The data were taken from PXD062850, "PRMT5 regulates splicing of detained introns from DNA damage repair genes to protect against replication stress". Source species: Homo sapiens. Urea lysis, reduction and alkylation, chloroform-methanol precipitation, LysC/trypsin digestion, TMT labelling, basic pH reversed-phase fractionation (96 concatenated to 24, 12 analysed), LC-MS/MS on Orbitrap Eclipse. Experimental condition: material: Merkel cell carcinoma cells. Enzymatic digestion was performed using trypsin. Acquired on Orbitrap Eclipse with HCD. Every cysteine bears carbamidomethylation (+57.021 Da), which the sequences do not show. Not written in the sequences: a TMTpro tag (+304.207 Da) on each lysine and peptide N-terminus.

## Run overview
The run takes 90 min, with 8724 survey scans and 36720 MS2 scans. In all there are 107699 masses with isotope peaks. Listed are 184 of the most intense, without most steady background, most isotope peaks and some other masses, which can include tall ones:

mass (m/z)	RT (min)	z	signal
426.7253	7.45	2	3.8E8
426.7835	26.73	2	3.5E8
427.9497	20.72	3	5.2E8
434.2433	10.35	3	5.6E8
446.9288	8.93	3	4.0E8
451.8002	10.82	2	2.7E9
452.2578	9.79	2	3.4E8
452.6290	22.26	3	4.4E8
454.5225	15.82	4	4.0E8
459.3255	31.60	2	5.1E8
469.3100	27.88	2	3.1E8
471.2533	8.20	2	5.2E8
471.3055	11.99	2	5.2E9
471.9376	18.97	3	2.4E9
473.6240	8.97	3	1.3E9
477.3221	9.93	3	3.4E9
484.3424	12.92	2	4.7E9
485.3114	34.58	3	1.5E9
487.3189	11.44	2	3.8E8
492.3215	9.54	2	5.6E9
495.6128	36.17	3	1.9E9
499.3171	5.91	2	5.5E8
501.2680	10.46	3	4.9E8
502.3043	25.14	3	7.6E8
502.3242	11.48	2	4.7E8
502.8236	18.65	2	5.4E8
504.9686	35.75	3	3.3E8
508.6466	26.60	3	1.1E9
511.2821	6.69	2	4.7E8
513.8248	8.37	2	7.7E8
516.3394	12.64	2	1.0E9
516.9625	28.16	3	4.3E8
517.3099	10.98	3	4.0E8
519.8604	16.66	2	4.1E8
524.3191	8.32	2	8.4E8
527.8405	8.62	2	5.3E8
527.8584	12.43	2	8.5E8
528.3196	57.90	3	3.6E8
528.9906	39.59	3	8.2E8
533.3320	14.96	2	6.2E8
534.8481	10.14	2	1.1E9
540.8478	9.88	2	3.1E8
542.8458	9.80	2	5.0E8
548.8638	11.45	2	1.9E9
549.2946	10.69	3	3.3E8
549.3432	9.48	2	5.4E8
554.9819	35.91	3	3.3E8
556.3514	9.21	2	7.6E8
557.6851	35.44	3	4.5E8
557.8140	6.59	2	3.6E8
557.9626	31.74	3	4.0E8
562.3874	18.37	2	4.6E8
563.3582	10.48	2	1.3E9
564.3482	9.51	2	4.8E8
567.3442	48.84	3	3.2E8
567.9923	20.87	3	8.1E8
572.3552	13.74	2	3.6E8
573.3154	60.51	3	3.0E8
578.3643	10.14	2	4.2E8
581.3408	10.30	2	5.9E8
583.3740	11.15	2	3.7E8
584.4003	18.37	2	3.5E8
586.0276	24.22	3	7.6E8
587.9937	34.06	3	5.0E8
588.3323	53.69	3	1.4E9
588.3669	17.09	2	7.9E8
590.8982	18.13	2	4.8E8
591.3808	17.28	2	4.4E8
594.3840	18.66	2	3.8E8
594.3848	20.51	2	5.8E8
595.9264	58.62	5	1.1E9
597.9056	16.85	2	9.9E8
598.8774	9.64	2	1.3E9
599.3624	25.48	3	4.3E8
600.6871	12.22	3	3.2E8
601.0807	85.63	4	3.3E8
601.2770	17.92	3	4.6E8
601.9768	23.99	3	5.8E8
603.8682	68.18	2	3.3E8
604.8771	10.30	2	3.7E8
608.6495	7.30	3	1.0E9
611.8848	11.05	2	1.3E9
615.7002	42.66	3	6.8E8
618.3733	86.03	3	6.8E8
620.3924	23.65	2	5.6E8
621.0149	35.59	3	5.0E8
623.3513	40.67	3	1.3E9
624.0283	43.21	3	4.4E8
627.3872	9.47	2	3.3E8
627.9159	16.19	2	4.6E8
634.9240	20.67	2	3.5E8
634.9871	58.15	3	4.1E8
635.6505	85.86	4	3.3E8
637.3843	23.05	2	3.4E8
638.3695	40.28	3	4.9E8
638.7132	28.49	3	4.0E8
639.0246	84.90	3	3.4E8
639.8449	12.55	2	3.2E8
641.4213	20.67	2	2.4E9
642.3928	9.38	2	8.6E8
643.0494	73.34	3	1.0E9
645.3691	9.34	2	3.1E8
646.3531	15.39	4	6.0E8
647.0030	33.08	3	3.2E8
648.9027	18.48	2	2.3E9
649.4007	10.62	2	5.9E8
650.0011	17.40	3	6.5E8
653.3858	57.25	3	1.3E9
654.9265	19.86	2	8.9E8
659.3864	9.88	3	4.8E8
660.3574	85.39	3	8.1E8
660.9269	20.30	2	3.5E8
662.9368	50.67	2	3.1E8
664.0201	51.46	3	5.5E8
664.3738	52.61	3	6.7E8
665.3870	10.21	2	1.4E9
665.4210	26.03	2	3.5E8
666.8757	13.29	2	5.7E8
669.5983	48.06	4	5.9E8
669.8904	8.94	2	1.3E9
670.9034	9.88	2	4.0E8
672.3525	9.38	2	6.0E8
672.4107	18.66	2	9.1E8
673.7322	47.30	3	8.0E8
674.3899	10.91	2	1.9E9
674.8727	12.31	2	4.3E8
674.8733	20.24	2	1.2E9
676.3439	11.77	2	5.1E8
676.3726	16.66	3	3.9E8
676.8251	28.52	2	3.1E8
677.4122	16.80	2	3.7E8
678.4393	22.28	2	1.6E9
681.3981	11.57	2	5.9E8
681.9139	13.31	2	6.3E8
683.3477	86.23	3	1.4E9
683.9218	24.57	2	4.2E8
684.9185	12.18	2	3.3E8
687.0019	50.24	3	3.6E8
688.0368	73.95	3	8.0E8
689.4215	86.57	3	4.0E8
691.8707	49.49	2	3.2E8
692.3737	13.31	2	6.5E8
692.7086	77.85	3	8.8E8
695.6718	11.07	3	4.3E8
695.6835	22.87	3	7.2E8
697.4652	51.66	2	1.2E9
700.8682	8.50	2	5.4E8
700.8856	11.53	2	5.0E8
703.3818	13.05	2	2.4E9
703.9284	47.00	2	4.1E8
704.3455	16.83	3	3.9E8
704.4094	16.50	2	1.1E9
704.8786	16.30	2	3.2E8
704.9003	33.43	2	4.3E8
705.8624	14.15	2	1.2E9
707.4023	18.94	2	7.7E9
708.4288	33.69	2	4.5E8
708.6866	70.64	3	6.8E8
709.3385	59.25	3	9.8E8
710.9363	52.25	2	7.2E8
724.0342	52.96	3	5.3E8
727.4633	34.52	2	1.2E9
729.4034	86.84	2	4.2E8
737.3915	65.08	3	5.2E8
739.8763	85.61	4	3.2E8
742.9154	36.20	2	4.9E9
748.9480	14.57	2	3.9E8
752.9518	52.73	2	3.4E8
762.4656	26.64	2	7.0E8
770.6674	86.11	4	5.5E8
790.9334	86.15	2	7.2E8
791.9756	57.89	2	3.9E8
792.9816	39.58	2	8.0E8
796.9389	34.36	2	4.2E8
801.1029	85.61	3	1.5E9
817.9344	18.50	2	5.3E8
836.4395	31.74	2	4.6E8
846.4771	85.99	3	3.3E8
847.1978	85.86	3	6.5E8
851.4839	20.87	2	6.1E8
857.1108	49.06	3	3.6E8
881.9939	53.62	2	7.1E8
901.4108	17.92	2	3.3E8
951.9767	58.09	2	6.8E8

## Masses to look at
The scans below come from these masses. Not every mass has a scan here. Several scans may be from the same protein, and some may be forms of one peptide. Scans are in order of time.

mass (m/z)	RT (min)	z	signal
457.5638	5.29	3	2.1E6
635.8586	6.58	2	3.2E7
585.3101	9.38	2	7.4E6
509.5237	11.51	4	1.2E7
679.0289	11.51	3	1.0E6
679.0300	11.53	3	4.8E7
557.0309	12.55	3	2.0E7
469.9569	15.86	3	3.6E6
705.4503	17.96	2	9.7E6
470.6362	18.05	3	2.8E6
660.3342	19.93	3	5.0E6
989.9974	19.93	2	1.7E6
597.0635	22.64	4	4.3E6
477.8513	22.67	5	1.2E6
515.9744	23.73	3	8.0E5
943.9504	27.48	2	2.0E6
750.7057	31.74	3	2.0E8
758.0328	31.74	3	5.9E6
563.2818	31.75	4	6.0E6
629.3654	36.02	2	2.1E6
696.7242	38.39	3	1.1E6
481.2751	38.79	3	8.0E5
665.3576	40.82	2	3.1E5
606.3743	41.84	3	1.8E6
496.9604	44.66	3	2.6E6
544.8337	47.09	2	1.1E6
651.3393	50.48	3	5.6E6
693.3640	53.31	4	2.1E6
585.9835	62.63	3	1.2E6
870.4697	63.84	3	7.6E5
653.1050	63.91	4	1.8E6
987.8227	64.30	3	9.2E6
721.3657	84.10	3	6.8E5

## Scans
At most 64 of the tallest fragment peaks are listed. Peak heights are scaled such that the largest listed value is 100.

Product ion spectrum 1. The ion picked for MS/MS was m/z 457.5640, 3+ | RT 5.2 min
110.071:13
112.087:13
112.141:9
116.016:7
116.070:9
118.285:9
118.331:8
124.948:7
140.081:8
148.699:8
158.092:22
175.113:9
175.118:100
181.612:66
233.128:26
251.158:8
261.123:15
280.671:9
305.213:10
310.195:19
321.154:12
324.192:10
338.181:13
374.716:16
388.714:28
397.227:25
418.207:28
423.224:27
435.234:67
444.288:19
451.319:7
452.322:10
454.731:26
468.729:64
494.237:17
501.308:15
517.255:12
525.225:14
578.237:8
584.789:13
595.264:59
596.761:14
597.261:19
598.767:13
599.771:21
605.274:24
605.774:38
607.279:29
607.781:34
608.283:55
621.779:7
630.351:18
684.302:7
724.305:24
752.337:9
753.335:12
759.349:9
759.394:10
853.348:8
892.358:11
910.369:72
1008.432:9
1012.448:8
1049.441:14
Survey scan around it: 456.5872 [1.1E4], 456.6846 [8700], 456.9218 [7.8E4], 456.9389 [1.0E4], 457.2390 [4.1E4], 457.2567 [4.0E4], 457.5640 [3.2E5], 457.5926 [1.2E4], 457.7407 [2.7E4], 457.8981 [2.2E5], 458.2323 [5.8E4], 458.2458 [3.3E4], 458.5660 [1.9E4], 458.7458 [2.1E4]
Matches: {"RGEECPYR": "secure"}
Source protein: Pre-mRNA-splicing factor RBM22 (RBM22, Q9NW64)
Fragment ions: y1 at 175.118; y2 at 338.181; y3 at 435.234; y4 at 595.264; y5 at 724.305; y6 at 853.348; y7 at 910.369; b3++ at 324.192; b4++ at 388.714; b5++ at 468.729; b6++ at 517.255; y1-NH3 at 158.092; y2-NH3 at 321.154; y3-NH3 at 418.207; y4-NH3 at 578.237; y7-H2O at 892.358; b2-NH3 at 501.308; b2-NH3++ at 251.158; b3-NH3 at 630.351; b4-NH3 at 759.394; int(PY-CO) at 233.128; int(PY) at 261.123; immonium R-NH3 at 112.087; tag ion at 305.213

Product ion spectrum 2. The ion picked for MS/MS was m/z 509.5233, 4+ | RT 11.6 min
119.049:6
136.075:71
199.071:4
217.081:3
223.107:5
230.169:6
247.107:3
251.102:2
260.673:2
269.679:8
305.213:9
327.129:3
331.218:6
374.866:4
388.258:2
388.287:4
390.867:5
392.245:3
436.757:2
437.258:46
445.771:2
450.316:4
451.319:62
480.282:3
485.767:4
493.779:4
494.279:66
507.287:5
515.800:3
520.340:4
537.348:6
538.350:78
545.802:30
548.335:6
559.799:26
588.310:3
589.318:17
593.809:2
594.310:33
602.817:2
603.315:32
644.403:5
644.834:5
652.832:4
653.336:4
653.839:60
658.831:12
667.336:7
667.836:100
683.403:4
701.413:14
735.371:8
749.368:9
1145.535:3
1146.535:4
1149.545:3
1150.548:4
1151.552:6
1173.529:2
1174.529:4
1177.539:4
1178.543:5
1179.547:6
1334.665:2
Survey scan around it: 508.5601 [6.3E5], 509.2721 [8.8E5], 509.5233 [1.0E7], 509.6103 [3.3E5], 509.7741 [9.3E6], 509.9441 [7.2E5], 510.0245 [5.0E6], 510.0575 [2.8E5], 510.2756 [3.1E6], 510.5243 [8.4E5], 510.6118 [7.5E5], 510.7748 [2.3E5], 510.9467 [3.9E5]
Matches: {"SIRPDNMSEYSK": "secure"}
Source protein: Histone deacetylase 1 (HDAC1, Q13547) (or a close relative)
Fragment ions: y1 at 451.319; y2 at 538.350; y2++ at 269.679; y3 at 701.413; b1 at 392.245; b3++ at 331.218; b5++ at 437.258; b6++ at 494.279; b7++ at 559.799; b8++ at 603.315; b9 at 1334.665; b9++ at 667.836; b10++ at 749.368; y2-H2O at 520.340; y2-H2O++ at 260.673; y3-H2O at 683.403; y7-NH3 at 1145.535; b3-NH3 at 644.403; b6-NH3++ at 485.767; b8-H2O++ at 594.310; b9-H2O++ at 658.831; int(SE-H2O) at 199.071; int(SE) at 217.081; int(YS-CO) at 223.107; int(YS) at 251.102; int(PDN) at 327.129; immonium Y at 136.075; tag ion at 305.213

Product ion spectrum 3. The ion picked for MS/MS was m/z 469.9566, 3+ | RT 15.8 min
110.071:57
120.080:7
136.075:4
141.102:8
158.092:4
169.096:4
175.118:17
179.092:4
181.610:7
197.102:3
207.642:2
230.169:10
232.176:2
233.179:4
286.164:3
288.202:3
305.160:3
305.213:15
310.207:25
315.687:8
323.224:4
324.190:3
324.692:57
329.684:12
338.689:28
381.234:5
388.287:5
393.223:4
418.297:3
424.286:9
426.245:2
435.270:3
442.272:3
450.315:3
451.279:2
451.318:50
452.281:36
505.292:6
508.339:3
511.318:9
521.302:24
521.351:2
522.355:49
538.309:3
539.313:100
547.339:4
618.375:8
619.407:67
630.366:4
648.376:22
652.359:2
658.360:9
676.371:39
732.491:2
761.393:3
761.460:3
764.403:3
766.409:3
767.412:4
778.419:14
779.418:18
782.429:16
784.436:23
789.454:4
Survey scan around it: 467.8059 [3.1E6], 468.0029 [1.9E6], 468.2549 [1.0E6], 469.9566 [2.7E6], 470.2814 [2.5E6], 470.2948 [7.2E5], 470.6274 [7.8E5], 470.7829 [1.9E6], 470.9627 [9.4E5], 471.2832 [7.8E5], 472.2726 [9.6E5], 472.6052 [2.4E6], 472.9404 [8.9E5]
Matches: {"FSHLPAK": "uncertain", "FSHIPAK": "uncertain"}
The I/L forms fit the peaks equally well.
Source protein: Histone acetyltransferase KAT2B (KAT2B, Q92831) (or a close relative)
Fragment ions, assuming the first: y1 at 451.318; y2 at 522.355; y3 at 619.407; y3++ at 310.207; y4 at 732.491; b1 at 452.281; b2 at 539.313; b3 at 676.371; b3++ at 338.689; b4 at 789.454; b2-H2O at 521.302; b3-H2O at 658.360; b3-H2O++ at 329.684; a1 at 424.286; a2 at 511.318; a3 at 648.376; a4 at 761.460; int(PA-CO) at 141.102; int(PA) at 169.096; immonium H at 110.071; immonium F at 120.080; tag ion at 305.213

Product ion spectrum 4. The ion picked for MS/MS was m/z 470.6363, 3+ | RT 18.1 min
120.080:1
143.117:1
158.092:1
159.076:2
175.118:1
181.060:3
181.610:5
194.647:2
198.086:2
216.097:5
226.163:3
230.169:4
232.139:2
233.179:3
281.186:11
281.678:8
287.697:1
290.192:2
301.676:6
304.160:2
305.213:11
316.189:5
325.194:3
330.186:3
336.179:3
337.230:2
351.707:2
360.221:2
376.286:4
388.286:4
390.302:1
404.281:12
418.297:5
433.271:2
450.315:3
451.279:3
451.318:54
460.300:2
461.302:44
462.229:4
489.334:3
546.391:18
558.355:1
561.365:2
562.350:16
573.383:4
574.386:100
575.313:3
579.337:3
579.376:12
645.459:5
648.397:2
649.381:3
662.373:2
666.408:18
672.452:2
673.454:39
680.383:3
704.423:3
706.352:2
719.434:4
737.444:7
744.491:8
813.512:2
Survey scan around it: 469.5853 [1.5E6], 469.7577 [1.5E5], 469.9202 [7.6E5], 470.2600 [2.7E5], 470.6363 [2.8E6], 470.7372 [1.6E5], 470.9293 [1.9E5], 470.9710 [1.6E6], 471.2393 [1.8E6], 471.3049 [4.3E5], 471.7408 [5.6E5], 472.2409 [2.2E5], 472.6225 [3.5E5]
Matches: {"VGLVASQK": "secure"}
Source protein: Lysosomal acid glucosylceramidase (GBA1, P04062)
Fragment ions: y1 at 451.318; y1++ at 226.163; y2 at 579.376; y2++ at 290.192; y3 at 666.408; y4 at 737.444; b1 at 404.281; b2 at 461.302; b3 at 574.386; b4 at 673.454; b5 at 744.491; y2-H2O at 561.365; y2-NH3 at 562.350; y2-NH3++ at 281.678; y3-H2O at 648.397; y3-NH3 at 649.381; y3-NH3++ at 325.194; y4-H2O at 719.434; y4-H2O++ at 360.221; b6-H2O at 813.512; a1 at 376.286; a3 at 546.391; a4 at 645.459; int(AS) at 159.076; int(SQ-H2O) at 198.086; int(SQ) at 216.097; tag ion at 305.213

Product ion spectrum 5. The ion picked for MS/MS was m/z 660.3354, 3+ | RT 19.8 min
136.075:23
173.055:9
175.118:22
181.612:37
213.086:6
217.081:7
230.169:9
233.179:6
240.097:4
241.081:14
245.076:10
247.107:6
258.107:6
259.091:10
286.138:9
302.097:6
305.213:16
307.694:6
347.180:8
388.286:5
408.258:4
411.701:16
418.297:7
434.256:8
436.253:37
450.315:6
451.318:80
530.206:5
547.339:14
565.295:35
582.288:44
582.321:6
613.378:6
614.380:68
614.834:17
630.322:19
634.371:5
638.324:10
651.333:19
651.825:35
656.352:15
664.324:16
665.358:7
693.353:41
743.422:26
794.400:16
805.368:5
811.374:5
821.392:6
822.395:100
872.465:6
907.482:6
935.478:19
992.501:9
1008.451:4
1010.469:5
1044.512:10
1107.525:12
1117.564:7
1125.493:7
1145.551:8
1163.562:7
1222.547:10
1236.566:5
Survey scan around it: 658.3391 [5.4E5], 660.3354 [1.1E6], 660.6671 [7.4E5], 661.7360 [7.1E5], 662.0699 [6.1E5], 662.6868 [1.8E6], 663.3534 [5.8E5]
Matches: {"MEQELGDEEYK": "secure"}
Source protein: Guanine nucleotide exchange protein SMCR8 (SMCR8, Q8TEV9)
Fragment ions: y1 at 451.318; y2 at 614.380; y2++ at 307.694; y3 at 743.422; y4 at 872.465; y6 at 1044.512; b1 at 436.253; b2 at 565.295; b3 at 693.353; b4 at 822.395; b5 at 935.478; b6 at 992.501; b7 at 1107.525; b8 at 1236.566; b4-NH3 at 805.368; a1 at 408.258; a3 at 665.358; a4 at 794.400; a5 at 907.482; int(GD) at 173.055; int(DE-CO) at 217.081; int(EQ-H2O) at 240.097; int(EE-H2O) at 241.081; int(DE) at 245.076; int(EQ) at 258.107; int(EE) at 259.091; int(LGD) at 286.138; int(GDE) at 302.097; immonium Y at 136.075; tag ion at 305.213

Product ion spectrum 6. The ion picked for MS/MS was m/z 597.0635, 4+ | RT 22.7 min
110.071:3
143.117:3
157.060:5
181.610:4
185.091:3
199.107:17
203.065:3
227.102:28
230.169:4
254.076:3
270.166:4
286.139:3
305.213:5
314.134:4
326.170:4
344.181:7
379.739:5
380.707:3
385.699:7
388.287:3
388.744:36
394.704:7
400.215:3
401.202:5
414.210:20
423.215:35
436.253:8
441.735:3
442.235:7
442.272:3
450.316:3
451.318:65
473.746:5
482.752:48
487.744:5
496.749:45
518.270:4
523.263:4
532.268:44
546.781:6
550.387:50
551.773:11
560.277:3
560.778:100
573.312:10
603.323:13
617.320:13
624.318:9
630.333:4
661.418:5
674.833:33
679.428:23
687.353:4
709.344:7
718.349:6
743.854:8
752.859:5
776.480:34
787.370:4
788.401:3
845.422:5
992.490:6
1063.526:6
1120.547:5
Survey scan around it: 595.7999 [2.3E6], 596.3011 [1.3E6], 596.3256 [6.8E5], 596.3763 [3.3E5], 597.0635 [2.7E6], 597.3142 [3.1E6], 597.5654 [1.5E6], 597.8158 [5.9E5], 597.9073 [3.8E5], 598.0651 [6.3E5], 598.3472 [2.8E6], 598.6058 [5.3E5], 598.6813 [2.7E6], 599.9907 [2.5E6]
Matches: {"MHGGTGFAGIDSSSPEVK": "secure"}
Source protein: Poly(rC)-binding protein 1 (PCBP1, Q15365)
Fragment ions: y1 at 451.318; y2 at 550.387; y3 at 679.428; y4 at 776.480; y4++ at 388.744; b1 at 436.253; b2 at 573.312; b3 at 630.333; b4 at 687.353; b4++ at 344.181; b5 at 788.401; b5++ at 394.704; b6 at 845.422; b6++ at 423.215; b7 at 992.490; b7++ at 496.749; b8 at 1063.526; b8++ at 532.268; b9 at 1120.547; b9++ at 560.778; b10++ at 617.320; b11++ at 674.833; b12++ at 718.349; y3-H2O at 661.418; y4-H2O++ at 379.739; b5-H2O++ at 385.699; b6-H2O++ at 414.210; b7-H2O++ at 487.744; b8-H2O++ at 523.263; b9-H2O++ at 551.773; b12-H2O++ at 709.344; b13-H2O++ at 752.859; int(SP) at 185.091; int(PE-CO) at 199.107; int(DS) at 203.065; int(PE) at 227.102; int(GID) at 286.139; int(SPE) at 314.134; int(PEV) at 326.170; immonium H at 110.071; tag ion at 305.213

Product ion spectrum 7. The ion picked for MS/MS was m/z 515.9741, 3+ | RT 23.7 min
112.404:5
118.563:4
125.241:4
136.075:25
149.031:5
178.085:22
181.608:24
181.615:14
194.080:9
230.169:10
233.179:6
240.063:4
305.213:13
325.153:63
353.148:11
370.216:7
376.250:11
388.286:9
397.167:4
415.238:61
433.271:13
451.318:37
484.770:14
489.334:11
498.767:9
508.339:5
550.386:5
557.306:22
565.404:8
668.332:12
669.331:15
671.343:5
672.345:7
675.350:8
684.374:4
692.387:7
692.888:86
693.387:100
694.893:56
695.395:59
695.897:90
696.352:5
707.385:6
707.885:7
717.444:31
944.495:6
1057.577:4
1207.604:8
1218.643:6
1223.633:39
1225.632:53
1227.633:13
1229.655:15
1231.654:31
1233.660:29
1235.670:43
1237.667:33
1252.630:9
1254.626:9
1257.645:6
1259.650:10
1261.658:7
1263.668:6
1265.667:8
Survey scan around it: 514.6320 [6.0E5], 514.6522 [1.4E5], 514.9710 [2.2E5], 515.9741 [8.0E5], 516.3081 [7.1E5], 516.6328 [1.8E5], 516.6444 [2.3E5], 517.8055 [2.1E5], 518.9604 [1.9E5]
Matches: {"IAIDNLEK and a sodium ion in place of a proton (+21.982 Da), position not fixed by the fragments": "outside chance"}
Source protein: Vesicle transport protein SEC20 (BNIP1, Q12981), if the peptide is right
Fragment ions: y1 at 451.318; y4++ at 415.238; y5 at 944.495; y6 at 1057.577; b2 at 489.334; b4 at 717.444; tag ion at 305.213

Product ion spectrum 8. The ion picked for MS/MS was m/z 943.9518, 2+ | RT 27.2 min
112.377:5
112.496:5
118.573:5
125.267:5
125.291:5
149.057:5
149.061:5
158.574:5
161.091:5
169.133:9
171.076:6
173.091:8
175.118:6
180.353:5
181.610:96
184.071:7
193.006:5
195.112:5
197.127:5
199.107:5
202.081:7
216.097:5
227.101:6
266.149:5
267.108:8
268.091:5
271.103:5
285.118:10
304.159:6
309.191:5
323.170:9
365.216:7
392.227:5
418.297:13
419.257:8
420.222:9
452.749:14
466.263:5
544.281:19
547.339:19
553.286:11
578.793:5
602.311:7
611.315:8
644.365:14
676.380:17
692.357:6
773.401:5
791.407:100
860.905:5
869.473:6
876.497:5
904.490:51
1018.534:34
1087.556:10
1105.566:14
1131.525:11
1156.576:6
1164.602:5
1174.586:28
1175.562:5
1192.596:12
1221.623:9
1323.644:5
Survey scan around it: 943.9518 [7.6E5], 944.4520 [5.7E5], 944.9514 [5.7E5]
Matches: {"LEEDINSSMTNSTAA": "secure"}
Source protein: Poly(rC)-binding protein 1 (PCBP1, Q15365)
Fragment ions: y2 at 161.091; b1 at 418.297; b2 at 547.339; b3 at 676.380; b4 at 791.407; b5 at 904.490; b6 at 1018.534; b7 at 1105.566; b8 at 1192.596; b9 at 1323.644; b4-H2O at 773.401; b7-H2O at 1087.556; b8-H2O at 1174.586; b8-NH3 at 1175.562; a5 at 876.497; a8 at 1164.602; int(TA) at 173.091; int(NS-H2O) at 184.071; int(NS) at 202.081; int(TN) at 216.097

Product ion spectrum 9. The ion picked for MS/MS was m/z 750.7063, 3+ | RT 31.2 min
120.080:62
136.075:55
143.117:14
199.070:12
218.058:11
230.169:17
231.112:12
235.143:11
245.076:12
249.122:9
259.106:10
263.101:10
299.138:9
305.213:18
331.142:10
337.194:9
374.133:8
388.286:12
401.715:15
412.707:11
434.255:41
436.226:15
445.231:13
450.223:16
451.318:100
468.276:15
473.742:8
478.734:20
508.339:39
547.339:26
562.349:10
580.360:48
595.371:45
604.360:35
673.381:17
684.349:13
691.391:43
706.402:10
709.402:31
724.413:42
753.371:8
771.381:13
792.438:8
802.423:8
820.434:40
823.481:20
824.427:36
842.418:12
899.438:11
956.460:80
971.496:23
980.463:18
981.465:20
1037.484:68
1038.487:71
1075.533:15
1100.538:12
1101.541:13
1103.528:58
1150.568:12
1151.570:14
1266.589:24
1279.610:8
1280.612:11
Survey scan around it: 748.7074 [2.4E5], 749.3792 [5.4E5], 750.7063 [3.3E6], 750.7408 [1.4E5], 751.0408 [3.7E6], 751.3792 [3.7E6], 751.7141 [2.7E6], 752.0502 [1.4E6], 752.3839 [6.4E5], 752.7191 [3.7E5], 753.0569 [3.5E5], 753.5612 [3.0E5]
Matches: {"ELGSECGIEFDEEK": "secure"}
Source protein: Dolichyl-diphosphooligosaccharide--protein glycosyltransferase 48 kDa subunit (DDOST, P39656)
Fragment ions: y1 at 451.318; y2 at 580.360; y3 at 709.402; y4 at 824.427; y5 at 971.496; y6 at 1100.538; b1 at 434.255; b2 at 547.339; b3 at 604.360; b4 at 691.391; b5 at 820.434; b6 at 980.463; b7 at 1037.484; b8 at 1150.568; b9 at 1279.610; y2-H2O at 562.349; b4-H2O at 673.381; b5-H2O at 802.423; a5 at 792.438; int(CG) at 218.058; int(DE) at 245.076; int(FD) at 263.101; int(CGI) at 331.142; immonium F at 120.080; tag ion at 305.213; b6 isotope at 981.465; b7 isotope at 1038.487; y6 isotope at 1101.541; b8 isotope at 1151.570; b9 isotope at 1280.612

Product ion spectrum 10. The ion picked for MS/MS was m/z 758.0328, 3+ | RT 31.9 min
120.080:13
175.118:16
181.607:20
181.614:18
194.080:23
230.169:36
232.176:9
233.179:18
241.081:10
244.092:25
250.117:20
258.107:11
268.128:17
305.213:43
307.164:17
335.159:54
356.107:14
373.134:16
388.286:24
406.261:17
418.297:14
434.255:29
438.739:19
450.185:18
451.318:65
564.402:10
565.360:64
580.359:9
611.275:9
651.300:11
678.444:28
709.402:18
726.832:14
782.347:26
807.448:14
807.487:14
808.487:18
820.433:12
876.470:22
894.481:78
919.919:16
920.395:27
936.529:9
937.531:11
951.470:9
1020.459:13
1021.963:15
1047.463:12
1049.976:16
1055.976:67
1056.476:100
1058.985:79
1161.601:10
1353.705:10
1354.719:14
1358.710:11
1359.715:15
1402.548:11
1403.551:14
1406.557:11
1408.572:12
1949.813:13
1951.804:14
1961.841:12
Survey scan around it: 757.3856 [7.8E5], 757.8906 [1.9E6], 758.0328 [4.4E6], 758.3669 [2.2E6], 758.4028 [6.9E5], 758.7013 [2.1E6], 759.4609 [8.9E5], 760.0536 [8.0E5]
Matches: {"ELGSECGIEFDEEK, carrying a sodium ion in place of a proton (+21.982 Da) at an undetermined site": "uncertain"}
Source protein: Dolichyl-diphosphooligosaccharide--protein glycosyltransferase 48 kDa subunit (DDOST, P39656), if the peptide is right
Fragment ions: y1 at 451.318; y2 at 580.359; y3 at 709.402; y9++ at 726.832; y13++ at 919.919; b1 at 434.255; b5 at 820.433; y10-H2O++ at 782.347; a1 at 406.261; immonium F at 120.080; tag ion at 305.213

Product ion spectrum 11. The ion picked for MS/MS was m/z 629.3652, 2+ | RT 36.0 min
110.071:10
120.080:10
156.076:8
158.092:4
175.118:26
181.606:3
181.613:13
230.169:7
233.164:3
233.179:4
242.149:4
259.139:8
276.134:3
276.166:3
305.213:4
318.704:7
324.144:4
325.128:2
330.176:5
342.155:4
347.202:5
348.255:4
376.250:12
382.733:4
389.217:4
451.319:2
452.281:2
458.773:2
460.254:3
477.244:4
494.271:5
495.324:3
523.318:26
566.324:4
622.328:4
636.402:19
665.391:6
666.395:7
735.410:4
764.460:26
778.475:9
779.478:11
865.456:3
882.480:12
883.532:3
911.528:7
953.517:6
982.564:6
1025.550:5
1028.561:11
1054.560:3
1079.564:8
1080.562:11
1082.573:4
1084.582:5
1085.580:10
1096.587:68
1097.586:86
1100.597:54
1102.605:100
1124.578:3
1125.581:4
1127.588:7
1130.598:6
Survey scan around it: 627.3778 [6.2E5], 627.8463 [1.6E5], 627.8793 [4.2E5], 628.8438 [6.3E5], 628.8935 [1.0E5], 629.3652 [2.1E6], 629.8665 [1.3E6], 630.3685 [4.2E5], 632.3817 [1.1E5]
Matches: {"AFIQFATR": "secure"}
Source protein: Pre-mRNA-splicing factor RBM22 (RBM22, Q9NW64)
Fragment ions: y1 at 175.118; y2 at 276.166; y3 at 347.202; y4 at 494.271; y5 at 622.328; y6 at 735.410; y7 at 882.480; b1 at 376.250; b2 at 523.318; b3 at 636.402; b4 at 764.460; b5 at 911.528; b6 at 982.564; y1-NH3 at 158.092; y2-NH3 at 259.139; y3-NH3 at 330.176; y4-NH3 at 477.244; y7-NH3 at 865.456; a1 at 348.255; a2 at 495.324; a5 at 883.532; int(FIQ) at 389.217; int(IQFA) at 460.254; immonium F at 120.080; tag ion at 305.213

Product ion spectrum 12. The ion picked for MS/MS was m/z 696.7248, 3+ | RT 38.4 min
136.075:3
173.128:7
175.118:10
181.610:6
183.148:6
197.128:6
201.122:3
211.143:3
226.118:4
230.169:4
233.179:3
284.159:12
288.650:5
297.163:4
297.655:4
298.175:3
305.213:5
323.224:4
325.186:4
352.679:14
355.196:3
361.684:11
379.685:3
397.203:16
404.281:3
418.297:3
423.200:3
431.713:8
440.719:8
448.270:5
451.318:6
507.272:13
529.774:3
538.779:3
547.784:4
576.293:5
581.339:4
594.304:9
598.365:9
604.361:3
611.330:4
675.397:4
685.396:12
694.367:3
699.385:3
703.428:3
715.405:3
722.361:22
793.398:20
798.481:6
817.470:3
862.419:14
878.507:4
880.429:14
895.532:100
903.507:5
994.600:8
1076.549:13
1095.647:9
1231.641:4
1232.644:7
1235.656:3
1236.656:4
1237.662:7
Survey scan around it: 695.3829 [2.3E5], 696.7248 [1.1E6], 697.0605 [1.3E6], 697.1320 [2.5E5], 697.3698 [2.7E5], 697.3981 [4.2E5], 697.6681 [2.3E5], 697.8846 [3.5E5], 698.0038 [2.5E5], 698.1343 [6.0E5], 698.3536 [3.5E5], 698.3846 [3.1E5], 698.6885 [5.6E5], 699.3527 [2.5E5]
Matches: {"SDSQASLTVPLSPQVVR": "secure"}
Source protein: Guanine nucleotide exchange protein SMCR8 (SMCR8, Q8TEV9)
Fragment ions: y1 at 175.118; y5 at 598.365; y6 at 685.396; y7 at 798.481; y8 at 895.532; y8++ at 448.270; y9 at 994.600; y10 at 1095.647; b2 at 507.272; b3 at 594.304; b4 at 722.361; b5 at 793.398; b6 at 880.429; y5-NH3 at 581.339; y8-NH3 at 878.507; y13-NH3++ at 675.397; b3-H2O at 576.293; b6-H2O at 862.419; b8-H2O at 1076.549; a4 at 694.367; int(SL-CO) at 173.128; int(PL-CO) at 183.148; int(VP) at 197.128; int(SL) at 201.122; int(PL) at 211.143; int(PQ) at 226.118; int(TVP) at 298.175; int(PQV) at 325.186; tag ion at 305.213

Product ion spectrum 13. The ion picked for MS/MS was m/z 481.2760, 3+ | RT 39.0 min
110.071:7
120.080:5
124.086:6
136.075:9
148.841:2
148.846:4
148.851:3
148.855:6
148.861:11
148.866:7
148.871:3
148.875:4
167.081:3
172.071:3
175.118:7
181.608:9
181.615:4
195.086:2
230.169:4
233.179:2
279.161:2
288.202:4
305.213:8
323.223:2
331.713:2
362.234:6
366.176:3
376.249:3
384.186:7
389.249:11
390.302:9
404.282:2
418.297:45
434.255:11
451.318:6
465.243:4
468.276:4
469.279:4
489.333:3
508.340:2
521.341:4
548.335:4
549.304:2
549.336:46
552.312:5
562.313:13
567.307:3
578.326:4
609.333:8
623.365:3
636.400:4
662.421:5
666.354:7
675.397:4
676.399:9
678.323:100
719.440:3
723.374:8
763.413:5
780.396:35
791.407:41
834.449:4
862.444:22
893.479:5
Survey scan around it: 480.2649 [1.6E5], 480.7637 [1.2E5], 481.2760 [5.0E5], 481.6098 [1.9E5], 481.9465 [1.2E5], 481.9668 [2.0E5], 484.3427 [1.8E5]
Matches: {"LMLGGGGYTIR": "secure"}
Source protein: Histone deacetylase 1 (HDAC1, Q13547) (or a close relative)
Fragment ions: y1 at 175.118; y2 at 288.202; y3 at 389.249; y4 at 552.312; y5 at 609.333; y6 at 666.354; y7 at 723.374; y8 at 780.396; y9 at 893.479; b1 at 418.297; b2 at 549.336; b3 at 662.421; b4 at 719.440; a1 at 390.302; a2 at 521.341; int(GGG) at 172.071; immonium Y at 136.075; tag ion at 305.213

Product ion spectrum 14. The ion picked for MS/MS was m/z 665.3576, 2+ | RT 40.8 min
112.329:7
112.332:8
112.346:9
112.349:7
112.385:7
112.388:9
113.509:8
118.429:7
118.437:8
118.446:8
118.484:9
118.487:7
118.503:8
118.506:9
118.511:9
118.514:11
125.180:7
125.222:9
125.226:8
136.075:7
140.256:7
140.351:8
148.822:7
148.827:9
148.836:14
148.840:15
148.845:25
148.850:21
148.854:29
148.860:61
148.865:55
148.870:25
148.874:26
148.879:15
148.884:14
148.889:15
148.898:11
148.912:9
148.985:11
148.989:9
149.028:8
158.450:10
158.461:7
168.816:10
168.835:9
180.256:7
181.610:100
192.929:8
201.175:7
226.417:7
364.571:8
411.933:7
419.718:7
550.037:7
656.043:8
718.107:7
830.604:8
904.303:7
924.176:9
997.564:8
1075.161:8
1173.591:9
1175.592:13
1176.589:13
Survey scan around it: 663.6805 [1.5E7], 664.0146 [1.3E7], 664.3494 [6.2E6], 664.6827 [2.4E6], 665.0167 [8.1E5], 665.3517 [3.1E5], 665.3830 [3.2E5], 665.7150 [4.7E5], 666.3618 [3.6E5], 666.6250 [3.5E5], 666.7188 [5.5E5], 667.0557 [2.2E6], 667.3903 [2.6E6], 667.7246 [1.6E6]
Matches: unassigned

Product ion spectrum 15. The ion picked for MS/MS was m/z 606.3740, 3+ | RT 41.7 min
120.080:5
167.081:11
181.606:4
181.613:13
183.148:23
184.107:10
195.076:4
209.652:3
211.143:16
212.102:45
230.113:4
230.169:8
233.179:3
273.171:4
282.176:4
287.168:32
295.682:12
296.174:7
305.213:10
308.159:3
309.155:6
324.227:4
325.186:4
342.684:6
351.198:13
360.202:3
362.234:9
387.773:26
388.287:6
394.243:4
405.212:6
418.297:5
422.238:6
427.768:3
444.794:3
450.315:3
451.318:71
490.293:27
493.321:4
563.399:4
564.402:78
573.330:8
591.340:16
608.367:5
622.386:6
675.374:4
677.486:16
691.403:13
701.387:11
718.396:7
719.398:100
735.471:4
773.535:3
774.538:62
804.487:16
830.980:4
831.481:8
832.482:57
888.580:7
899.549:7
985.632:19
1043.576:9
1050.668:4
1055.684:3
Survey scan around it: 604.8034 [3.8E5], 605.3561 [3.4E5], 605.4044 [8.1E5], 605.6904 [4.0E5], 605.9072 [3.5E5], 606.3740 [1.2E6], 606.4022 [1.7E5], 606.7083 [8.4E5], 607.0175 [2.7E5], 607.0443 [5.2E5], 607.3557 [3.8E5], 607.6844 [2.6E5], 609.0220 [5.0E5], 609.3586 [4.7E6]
Matches: {"GQTQIPNPLLK": "secure"}
Source protein: Transcription termination factor 4, mitochondrial (MTERF4, Q7Z6M4)
Fragment ions: y1 at 451.318; y2 at 564.402; y3 at 677.486; y4 at 774.538; y4++ at 387.773; y5 at 888.580; y5++ at 444.794; y6 at 985.632; y6++ at 493.321; b1 at 362.234; b2 at 490.293; b3 at 591.340; b4 at 719.398; b5 at 832.482; b7 at 1043.576; b3-H2O at 573.330; b4-H2O at 701.387; a4 at 691.403; a5 at 804.487; int(IP-CO) at 183.148; int(PN-CO) at 184.107; int(IP) at 211.143; int(PN) at 212.102; int(QT) at 230.113; int(PNP) at 309.155; int(PLL) at 324.227; int(IPN) at 325.186; int(IPNP) at 422.238; tag ion at 305.213

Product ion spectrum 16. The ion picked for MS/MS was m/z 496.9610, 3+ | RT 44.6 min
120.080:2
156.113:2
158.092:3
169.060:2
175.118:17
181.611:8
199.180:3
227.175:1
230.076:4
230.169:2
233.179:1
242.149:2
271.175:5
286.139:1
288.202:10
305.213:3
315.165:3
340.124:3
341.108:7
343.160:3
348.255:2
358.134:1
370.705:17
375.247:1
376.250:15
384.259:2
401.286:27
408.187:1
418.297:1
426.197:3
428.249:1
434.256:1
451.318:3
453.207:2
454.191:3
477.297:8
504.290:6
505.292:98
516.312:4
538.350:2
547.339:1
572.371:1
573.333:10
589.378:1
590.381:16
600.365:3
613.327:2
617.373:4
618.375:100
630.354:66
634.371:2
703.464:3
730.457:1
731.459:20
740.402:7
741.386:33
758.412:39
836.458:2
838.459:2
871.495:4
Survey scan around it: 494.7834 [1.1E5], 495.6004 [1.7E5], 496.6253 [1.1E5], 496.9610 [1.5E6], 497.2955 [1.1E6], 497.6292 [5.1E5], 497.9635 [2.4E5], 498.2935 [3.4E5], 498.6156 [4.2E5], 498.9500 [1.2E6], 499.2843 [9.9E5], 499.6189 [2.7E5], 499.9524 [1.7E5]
Matches: {"AELLQGGDLLR": "secure"}
Source protein: Vesicle transport protein SEC20 (BNIP1, Q12981)
Fragment ions: y1 at 175.118; y2 at 288.202; y3 at 401.286; y4 at 516.312; y5 at 573.333; y6 at 630.354; y7 at 758.412; y8 at 871.495; b1 at 376.250; b2 at 505.292; b3 at 618.375; b4 at 731.459; y1-NH3 at 158.092; y2-NH3 at 271.175; y3-NH3 at 384.259; y6-NH3 at 613.327; y7-H2O at 740.402; y7-NH3 at 741.386; y7-H2O++ at 370.705; b3-H2O at 600.365; a1 at 348.255; a2 at 477.297; a3 at 590.381; a4 at 703.464; int(LL-CO) at 199.180; int(LL) at 227.175; int(GGD) at 230.076; int(LQ) at 242.149; int(GDL) at 286.139; int(GGDL) at 343.160; int(QGGD) at 358.134; tag ion at 305.213

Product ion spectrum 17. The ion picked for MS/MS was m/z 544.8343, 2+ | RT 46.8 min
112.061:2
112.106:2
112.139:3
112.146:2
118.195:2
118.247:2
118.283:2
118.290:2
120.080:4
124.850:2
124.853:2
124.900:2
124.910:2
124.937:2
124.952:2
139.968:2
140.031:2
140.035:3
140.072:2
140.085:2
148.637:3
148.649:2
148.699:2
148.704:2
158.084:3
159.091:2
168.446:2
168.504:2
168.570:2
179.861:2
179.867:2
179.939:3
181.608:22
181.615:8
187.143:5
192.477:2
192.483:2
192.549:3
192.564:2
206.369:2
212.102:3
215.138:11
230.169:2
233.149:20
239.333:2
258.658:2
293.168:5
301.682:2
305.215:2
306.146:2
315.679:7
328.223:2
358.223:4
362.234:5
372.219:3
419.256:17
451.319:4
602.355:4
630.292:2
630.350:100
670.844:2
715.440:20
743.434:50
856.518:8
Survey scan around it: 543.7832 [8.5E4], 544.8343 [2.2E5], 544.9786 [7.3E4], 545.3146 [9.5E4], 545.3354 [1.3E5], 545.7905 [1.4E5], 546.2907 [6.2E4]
Matches: {"GGPNIITL": "secure"}
Source protein: Casein kinase II subunit alpha (CSNK2A1, P68400) (or a close relative)
Fragment ions: y2 at 233.149; b1 at 362.234; b2 at 419.256; b4 at 630.350; b5 at 743.434; b6 at 856.518; y2-H2O at 215.138; y3-H2O at 328.223; a4 at 602.355; a5 at 715.440; int(PN) at 212.102; tag ion at 305.215

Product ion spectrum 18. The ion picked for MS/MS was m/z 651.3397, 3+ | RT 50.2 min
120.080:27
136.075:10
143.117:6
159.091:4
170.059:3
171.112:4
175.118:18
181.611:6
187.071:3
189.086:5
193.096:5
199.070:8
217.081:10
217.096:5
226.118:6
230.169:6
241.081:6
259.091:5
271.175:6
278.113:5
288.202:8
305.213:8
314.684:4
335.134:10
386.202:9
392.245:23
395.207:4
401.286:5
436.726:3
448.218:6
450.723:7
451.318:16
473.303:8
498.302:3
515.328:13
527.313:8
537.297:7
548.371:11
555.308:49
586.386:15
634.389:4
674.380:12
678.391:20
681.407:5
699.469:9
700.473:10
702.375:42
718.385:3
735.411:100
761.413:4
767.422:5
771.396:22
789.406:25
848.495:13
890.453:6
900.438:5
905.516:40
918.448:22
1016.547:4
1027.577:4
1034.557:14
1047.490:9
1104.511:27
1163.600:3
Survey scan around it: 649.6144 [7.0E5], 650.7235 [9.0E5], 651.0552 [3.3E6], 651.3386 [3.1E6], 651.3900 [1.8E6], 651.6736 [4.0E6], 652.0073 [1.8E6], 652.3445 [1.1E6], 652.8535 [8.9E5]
Matches: {"SYFSEEGIGYNIIR": "secure"}
Source protein: Lysosomal acid glucosylceramidase (GBA1, P04062)
Fragment ions: y1 at 175.118; y2 at 288.202; y3 at 401.286; y4 at 515.328; y5 at 678.391; y6 at 735.411; y7 at 848.495; y8 at 905.516; y9 at 1034.557; y10 at 1163.600; b1 at 392.245; b2 at 555.308; b3 at 702.375; b4 at 789.406; b5 at 918.448; b6 at 1047.490; b7 at 1104.511; y2-NH3 at 271.175; y4-NH3 at 498.302; y6-NH3 at 718.385; y9-H2O at 1016.547; b2-H2O at 537.297; b4-H2O at 771.396; b5-H2O at 900.438; a2 at 527.313; a3 at 674.380; a4 at 761.413; a5 at 890.453; int(GI-CO) at 143.117; int(GI) at 171.112; int(EG) at 187.071; int(SE-CO) at 189.086; int(SE-H2O) at 199.070; int(SE) at 217.081; int(EE-H2O) at 241.081; int(EE) at 259.091; int(YN) at 278.113; int(GYN) at 335.134; int(IGYN) at 448.218; immonium F at 120.080; immonium Y at 136.075; tag ion at 305.213

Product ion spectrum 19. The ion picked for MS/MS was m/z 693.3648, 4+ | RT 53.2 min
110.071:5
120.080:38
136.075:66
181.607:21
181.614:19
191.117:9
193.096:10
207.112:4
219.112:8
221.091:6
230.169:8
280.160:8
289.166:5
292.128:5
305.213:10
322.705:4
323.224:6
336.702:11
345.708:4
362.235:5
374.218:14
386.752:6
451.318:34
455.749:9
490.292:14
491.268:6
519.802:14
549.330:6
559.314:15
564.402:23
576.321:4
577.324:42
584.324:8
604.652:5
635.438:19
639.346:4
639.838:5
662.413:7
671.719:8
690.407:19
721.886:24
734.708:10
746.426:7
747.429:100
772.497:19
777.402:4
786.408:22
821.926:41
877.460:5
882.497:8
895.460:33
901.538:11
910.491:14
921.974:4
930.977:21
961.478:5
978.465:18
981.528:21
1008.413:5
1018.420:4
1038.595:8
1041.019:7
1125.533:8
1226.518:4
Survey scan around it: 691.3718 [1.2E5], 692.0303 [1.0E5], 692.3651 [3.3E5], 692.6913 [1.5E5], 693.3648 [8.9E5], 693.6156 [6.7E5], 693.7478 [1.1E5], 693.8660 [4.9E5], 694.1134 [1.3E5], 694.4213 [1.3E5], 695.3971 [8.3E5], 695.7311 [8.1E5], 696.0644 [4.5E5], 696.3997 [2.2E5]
Matches: {"GQSLGYAFAEFQEHEHALK": "secure"}
Source protein: RNA-binding protein 28 (RBM28, Q9NW13)
Fragment ions: y1 at 451.318; y2 at 564.402; y3 at 635.438; y4 at 772.497; y4++ at 386.752; y5 at 901.538; y6 at 1038.595; y6++ at 519.802; y7++ at 584.324; y9++ at 721.886; y10++ at 786.408; y11++ at 821.926; y12++ at 895.460; y13++ at 930.977; y15++ at 1041.019; b1 at 362.235; b2 at 490.292; b3 at 577.324; b4 at 690.407; b5 at 747.429; b6 at 910.491; b7 at 981.528; y8-H2O++ at 639.346; y8-NH3++ at 639.838; y10-H2O++ at 777.402; y13-H2O++ at 921.974; b3-H2O at 559.314; a3 at 549.330; a4 at 662.413; a6 at 882.497; int(AF-CO) at 191.117; int(GY-CO) at 193.096; int(AF) at 219.112; int(GY) at 221.091; int(GYA) at 292.128; immonium H at 110.071; immonium F at 120.080; immonium Y at 136.075; tag ion at 305.213

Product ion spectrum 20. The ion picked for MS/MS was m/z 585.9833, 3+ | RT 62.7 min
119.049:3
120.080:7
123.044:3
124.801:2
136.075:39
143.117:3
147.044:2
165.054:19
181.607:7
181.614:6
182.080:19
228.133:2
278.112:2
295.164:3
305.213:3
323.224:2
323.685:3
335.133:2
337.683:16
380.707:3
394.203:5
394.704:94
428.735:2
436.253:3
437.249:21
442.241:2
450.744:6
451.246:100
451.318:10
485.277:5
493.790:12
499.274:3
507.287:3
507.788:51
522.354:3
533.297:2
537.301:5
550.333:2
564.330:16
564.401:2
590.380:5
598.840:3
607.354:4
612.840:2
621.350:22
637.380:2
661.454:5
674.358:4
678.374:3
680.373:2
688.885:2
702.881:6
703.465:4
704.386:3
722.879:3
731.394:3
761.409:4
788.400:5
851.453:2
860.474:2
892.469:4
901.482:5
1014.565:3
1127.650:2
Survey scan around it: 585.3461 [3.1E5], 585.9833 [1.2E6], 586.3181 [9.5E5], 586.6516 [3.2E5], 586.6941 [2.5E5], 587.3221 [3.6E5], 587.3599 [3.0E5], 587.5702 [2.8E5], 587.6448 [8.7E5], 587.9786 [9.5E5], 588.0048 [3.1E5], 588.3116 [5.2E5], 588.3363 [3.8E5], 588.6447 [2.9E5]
Matches: {"MTHNLLLNYGLY": "secure"}
Source protein: Histone deacetylase 1 (HDAC1, Q13547) (or a close relative)
Fragment ions: y1 at 182.080; y2 at 295.164; b1 at 436.253; b2 at 537.301; b3 at 674.358; b3++ at 337.683; b4 at 788.400; b4++ at 394.704; b5 at 901.482; b5++ at 451.246; b6 at 1014.565; b6++ at 507.788; b7 at 1127.650; b7++ at 564.330; b8++ at 621.350; b9++ at 702.881; b10++ at 731.394; b5-H2O++ at 442.241; b6-NH3++ at 499.274; b8-NH3++ at 612.840; b10-NH3++ at 722.879; int(NL) at 228.133; int(NY) at 278.112; int(NYG) at 335.133; immonium Y at 136.075; tag ion at 305.213

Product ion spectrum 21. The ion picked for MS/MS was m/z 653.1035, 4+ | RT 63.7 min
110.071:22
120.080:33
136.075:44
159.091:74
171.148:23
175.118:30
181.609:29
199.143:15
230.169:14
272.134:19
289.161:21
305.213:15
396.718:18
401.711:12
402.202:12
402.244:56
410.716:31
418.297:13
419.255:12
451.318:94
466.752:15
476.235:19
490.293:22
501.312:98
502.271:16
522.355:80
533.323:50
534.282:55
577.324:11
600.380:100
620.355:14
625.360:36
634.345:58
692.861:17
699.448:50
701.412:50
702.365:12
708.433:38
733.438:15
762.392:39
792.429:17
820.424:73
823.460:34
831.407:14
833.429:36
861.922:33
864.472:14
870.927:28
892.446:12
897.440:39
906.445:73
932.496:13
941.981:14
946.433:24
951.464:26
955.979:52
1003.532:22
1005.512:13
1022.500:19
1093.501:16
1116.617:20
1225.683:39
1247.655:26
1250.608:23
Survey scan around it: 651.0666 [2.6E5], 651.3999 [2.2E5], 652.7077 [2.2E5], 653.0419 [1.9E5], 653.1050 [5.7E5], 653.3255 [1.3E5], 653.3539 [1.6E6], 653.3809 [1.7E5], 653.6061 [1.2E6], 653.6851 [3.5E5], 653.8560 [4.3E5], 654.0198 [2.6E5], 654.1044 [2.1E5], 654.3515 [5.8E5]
Matches: {"NDLDAVALMHPDGSAVVVVLNR": "secure"}
Source protein: Lysosomal acid glucosylceramidase (GBA1, P04062)
Fragment ions: y1 at 175.118; y2 at 289.161; y3 at 402.244; y4 at 501.312; y5 at 600.380; y6 at 699.448; y12 at 1225.683; b1 at 419.255; b2 at 534.282; b4 at 762.392; b5 at 833.429; b6 at 932.496; b7 at 1003.532; b8 at 1116.617; b9 at 1247.655; b10++ at 692.861; b14++ at 870.927; b15++ at 906.445; b16++ at 955.979; b17++ at 1005.512; y2-NH3 at 272.134; b14-H2O++ at 861.922; b15-H2O++ at 897.440; int(VV-CO) at 171.148; int(VV) at 199.143; immonium H at 110.071; tag ion at 305.213

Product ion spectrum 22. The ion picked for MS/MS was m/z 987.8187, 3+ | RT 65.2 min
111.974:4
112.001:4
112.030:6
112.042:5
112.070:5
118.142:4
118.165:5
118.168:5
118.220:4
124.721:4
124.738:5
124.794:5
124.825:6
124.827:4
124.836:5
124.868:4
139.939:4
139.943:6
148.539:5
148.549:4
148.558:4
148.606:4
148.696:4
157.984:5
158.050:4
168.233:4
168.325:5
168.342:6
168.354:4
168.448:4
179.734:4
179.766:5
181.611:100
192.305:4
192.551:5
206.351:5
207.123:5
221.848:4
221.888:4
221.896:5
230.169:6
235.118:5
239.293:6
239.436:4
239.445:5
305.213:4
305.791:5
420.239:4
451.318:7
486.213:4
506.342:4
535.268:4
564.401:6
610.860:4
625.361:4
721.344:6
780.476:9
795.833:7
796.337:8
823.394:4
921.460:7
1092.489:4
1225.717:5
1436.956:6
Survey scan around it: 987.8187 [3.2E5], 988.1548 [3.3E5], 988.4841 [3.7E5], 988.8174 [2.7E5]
Matches: {"DDWTVCPHCDFPALYSELK": "probable"}
Source protein: WD repeat-containing protein 19 (WDR19, Q8NEZ3)
Fragment ions: y1 at 451.318; y2 at 564.401; y4 at 780.476; b1 at 420.239; b2 at 535.268; b3 at 721.344; b5 at 921.460; b10++ at 795.833; tag ion at 305.213; b10++ isotope at 796.337

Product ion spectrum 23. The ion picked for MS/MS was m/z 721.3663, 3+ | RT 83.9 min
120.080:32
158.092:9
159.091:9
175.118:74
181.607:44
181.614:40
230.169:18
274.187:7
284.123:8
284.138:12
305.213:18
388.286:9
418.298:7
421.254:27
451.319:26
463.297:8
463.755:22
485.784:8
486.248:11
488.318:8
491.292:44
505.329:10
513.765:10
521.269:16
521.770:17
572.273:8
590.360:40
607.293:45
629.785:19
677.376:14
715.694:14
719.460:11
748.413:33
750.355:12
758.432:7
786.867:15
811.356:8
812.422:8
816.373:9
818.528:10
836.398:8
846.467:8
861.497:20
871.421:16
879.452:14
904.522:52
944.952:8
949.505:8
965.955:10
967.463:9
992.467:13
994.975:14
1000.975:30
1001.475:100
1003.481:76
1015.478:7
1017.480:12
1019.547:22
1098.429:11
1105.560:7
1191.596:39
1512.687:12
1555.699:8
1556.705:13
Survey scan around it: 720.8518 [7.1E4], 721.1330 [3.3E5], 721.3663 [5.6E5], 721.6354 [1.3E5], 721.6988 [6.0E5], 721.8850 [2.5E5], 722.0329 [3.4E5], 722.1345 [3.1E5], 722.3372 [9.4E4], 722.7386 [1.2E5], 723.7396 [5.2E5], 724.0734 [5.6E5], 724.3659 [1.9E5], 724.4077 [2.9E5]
Matches: {"WVPFDGDDIQLEFVR plus a sodium ion in place of a proton (+21.982 Da), site not determined": "probable"}
Source protein: Dolichyl-diphosphooligosaccharide--protein glycosyltransferase 48 kDa subunit (DDOST, P39656)
Fragment ions: y1 at 175.118; y2 at 274.187; y3 at 421.254; y7 at 904.522; y8 at 1019.547; y10++ at 607.293; y13++ at 786.867; y14++ at 836.398; b1 at 491.292; b2 at 590.360; b5 at 949.505; y1-NH3 at 158.092; y13-NH3 at 1555.699; a1 at 463.297; precursor-NH3+++ at 715.694; immonium F at 120.080; immonium W at 159.091; tag ion at 305.213; y13-NH3 isotope at 1556.705

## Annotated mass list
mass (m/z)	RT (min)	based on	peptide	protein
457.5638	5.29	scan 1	RGEECPYR	RBM22
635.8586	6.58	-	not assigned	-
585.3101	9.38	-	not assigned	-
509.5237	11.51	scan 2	SIRPDNMSEYSK	HDAC1 (or a close relative)
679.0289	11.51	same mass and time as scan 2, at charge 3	SIRPDNMSEYSK	HDAC1 (or a close relative)
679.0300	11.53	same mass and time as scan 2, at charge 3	SIRPDNMSEYSK	HDAC1 (or a close relative)
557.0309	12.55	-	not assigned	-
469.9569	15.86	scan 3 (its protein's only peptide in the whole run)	FSHLPAK (I or L uncertain)	KAT2B (or a close relative) (rests on one peptide)
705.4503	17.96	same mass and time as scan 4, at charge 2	VGLVASQK	GBA1
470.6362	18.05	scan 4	VGLVASQK	GBA1
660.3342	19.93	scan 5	MEQELGDEEYK	SMCR8
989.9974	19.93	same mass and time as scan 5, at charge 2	MEQELGDEEYK	SMCR8
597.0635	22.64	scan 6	MHGGTGFAGIDSSSPEVK	PCBP1
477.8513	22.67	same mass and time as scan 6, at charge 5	MHGGTGFAGIDSSSPEVK	PCBP1
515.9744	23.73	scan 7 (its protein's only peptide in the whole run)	IAIDNLEK and a sodium ion in place of a proton (+21.982 Da), position not fixed by the fragments (only a guess)	BNIP1, if the peptide is right (rests on one peptide)
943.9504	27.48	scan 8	LEEDINSSMTNSTAA	PCBP1
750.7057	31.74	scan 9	ELGSECGIEFDEEK	DDOST
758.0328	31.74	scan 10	ELGSECGIEFDEEK, carrying a sodium ion in place of a proton (+21.982 Da) at an undetermined site (only a guess)	DDOST, if the peptide is right
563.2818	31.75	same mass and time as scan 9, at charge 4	ELGSECGIEFDEEK	DDOST
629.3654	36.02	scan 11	AFIQFATR	RBM22
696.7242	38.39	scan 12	SDSQASLTVPLSPQVVR	SMCR8
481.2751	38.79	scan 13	LMLGGGGYTIR	HDAC1 (or a close relative)
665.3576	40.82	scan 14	not assigned	-
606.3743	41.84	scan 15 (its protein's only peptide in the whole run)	GQTQIPNPLLK	MTERF4 (rests on one peptide)
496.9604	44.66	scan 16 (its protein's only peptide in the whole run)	AELLQGGDLLR	BNIP1 (rests on one peptide)
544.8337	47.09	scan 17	GGPNIITL	CSNK2A1 (or a close relative)
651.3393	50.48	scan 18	SYFSEEGIGYNIIR	GBA1
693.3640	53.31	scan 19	GQSLGYAFAEFQEHEHALK	RBM28
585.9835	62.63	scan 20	MTHNLLLNYGLY	HDAC1 (or a close relative)
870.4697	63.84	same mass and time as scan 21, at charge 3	NDLDAVALMHPDGSAVVVVLNR	GBA1
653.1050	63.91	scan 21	NDLDAVALMHPDGSAVVVVLNR	GBA1
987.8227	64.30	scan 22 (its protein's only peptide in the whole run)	DDWTVCPHCDFPALYSELK	WDR19 (rests on one peptide)
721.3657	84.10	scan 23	WVPFDGDDIQLEFVR with a sodium ion in place of a proton (+21.982 Da); the site is not settled	DDOST

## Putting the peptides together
- Scans 1 and 11: 2 peptides of Pre-mRNA-splicing factor RBM22 (RBM22, Q9NW64). These scans cover residues 175-182 and 270-277 of its 420 residues.
- Scans 2, 13 and 20: 3 peptides of Histone deacetylase 1 (HDAC1, Q13547). These scans cover residues 37-48, 78-89 and 296-306 of its 482 residues. Each could also come from a close relative.
- Scans 4, 18 and 21: 3 peptides of Lysosomal acid glucosylceramidase (GBA1, P04062). These scans cover residues 146-159 and 473-502 of its 536 residues.
- Scans 5 and 12: 2 peptides of Guanine nucleotide exchange protein SMCR8 (SMCR8, Q8TEV9). These scans cover residues 429-439 and 487-503 of its 937 residues.
- Scans 6 and 8: 2 peptides of Poly(rC)-binding protein 1 (PCBP1, Q15365). These scans cover residues 79-93 and 251-268 of its 356 residues.
- Scans 9 and 23: 2 peptides of Dolichyl-diphosphooligosaccharide--protein glycosyltransferase 48 kDa subunit (DDOST, P39656). These scans cover residues 140-153 and 345-359 of its 456 residues. Scan 10 may belong here too.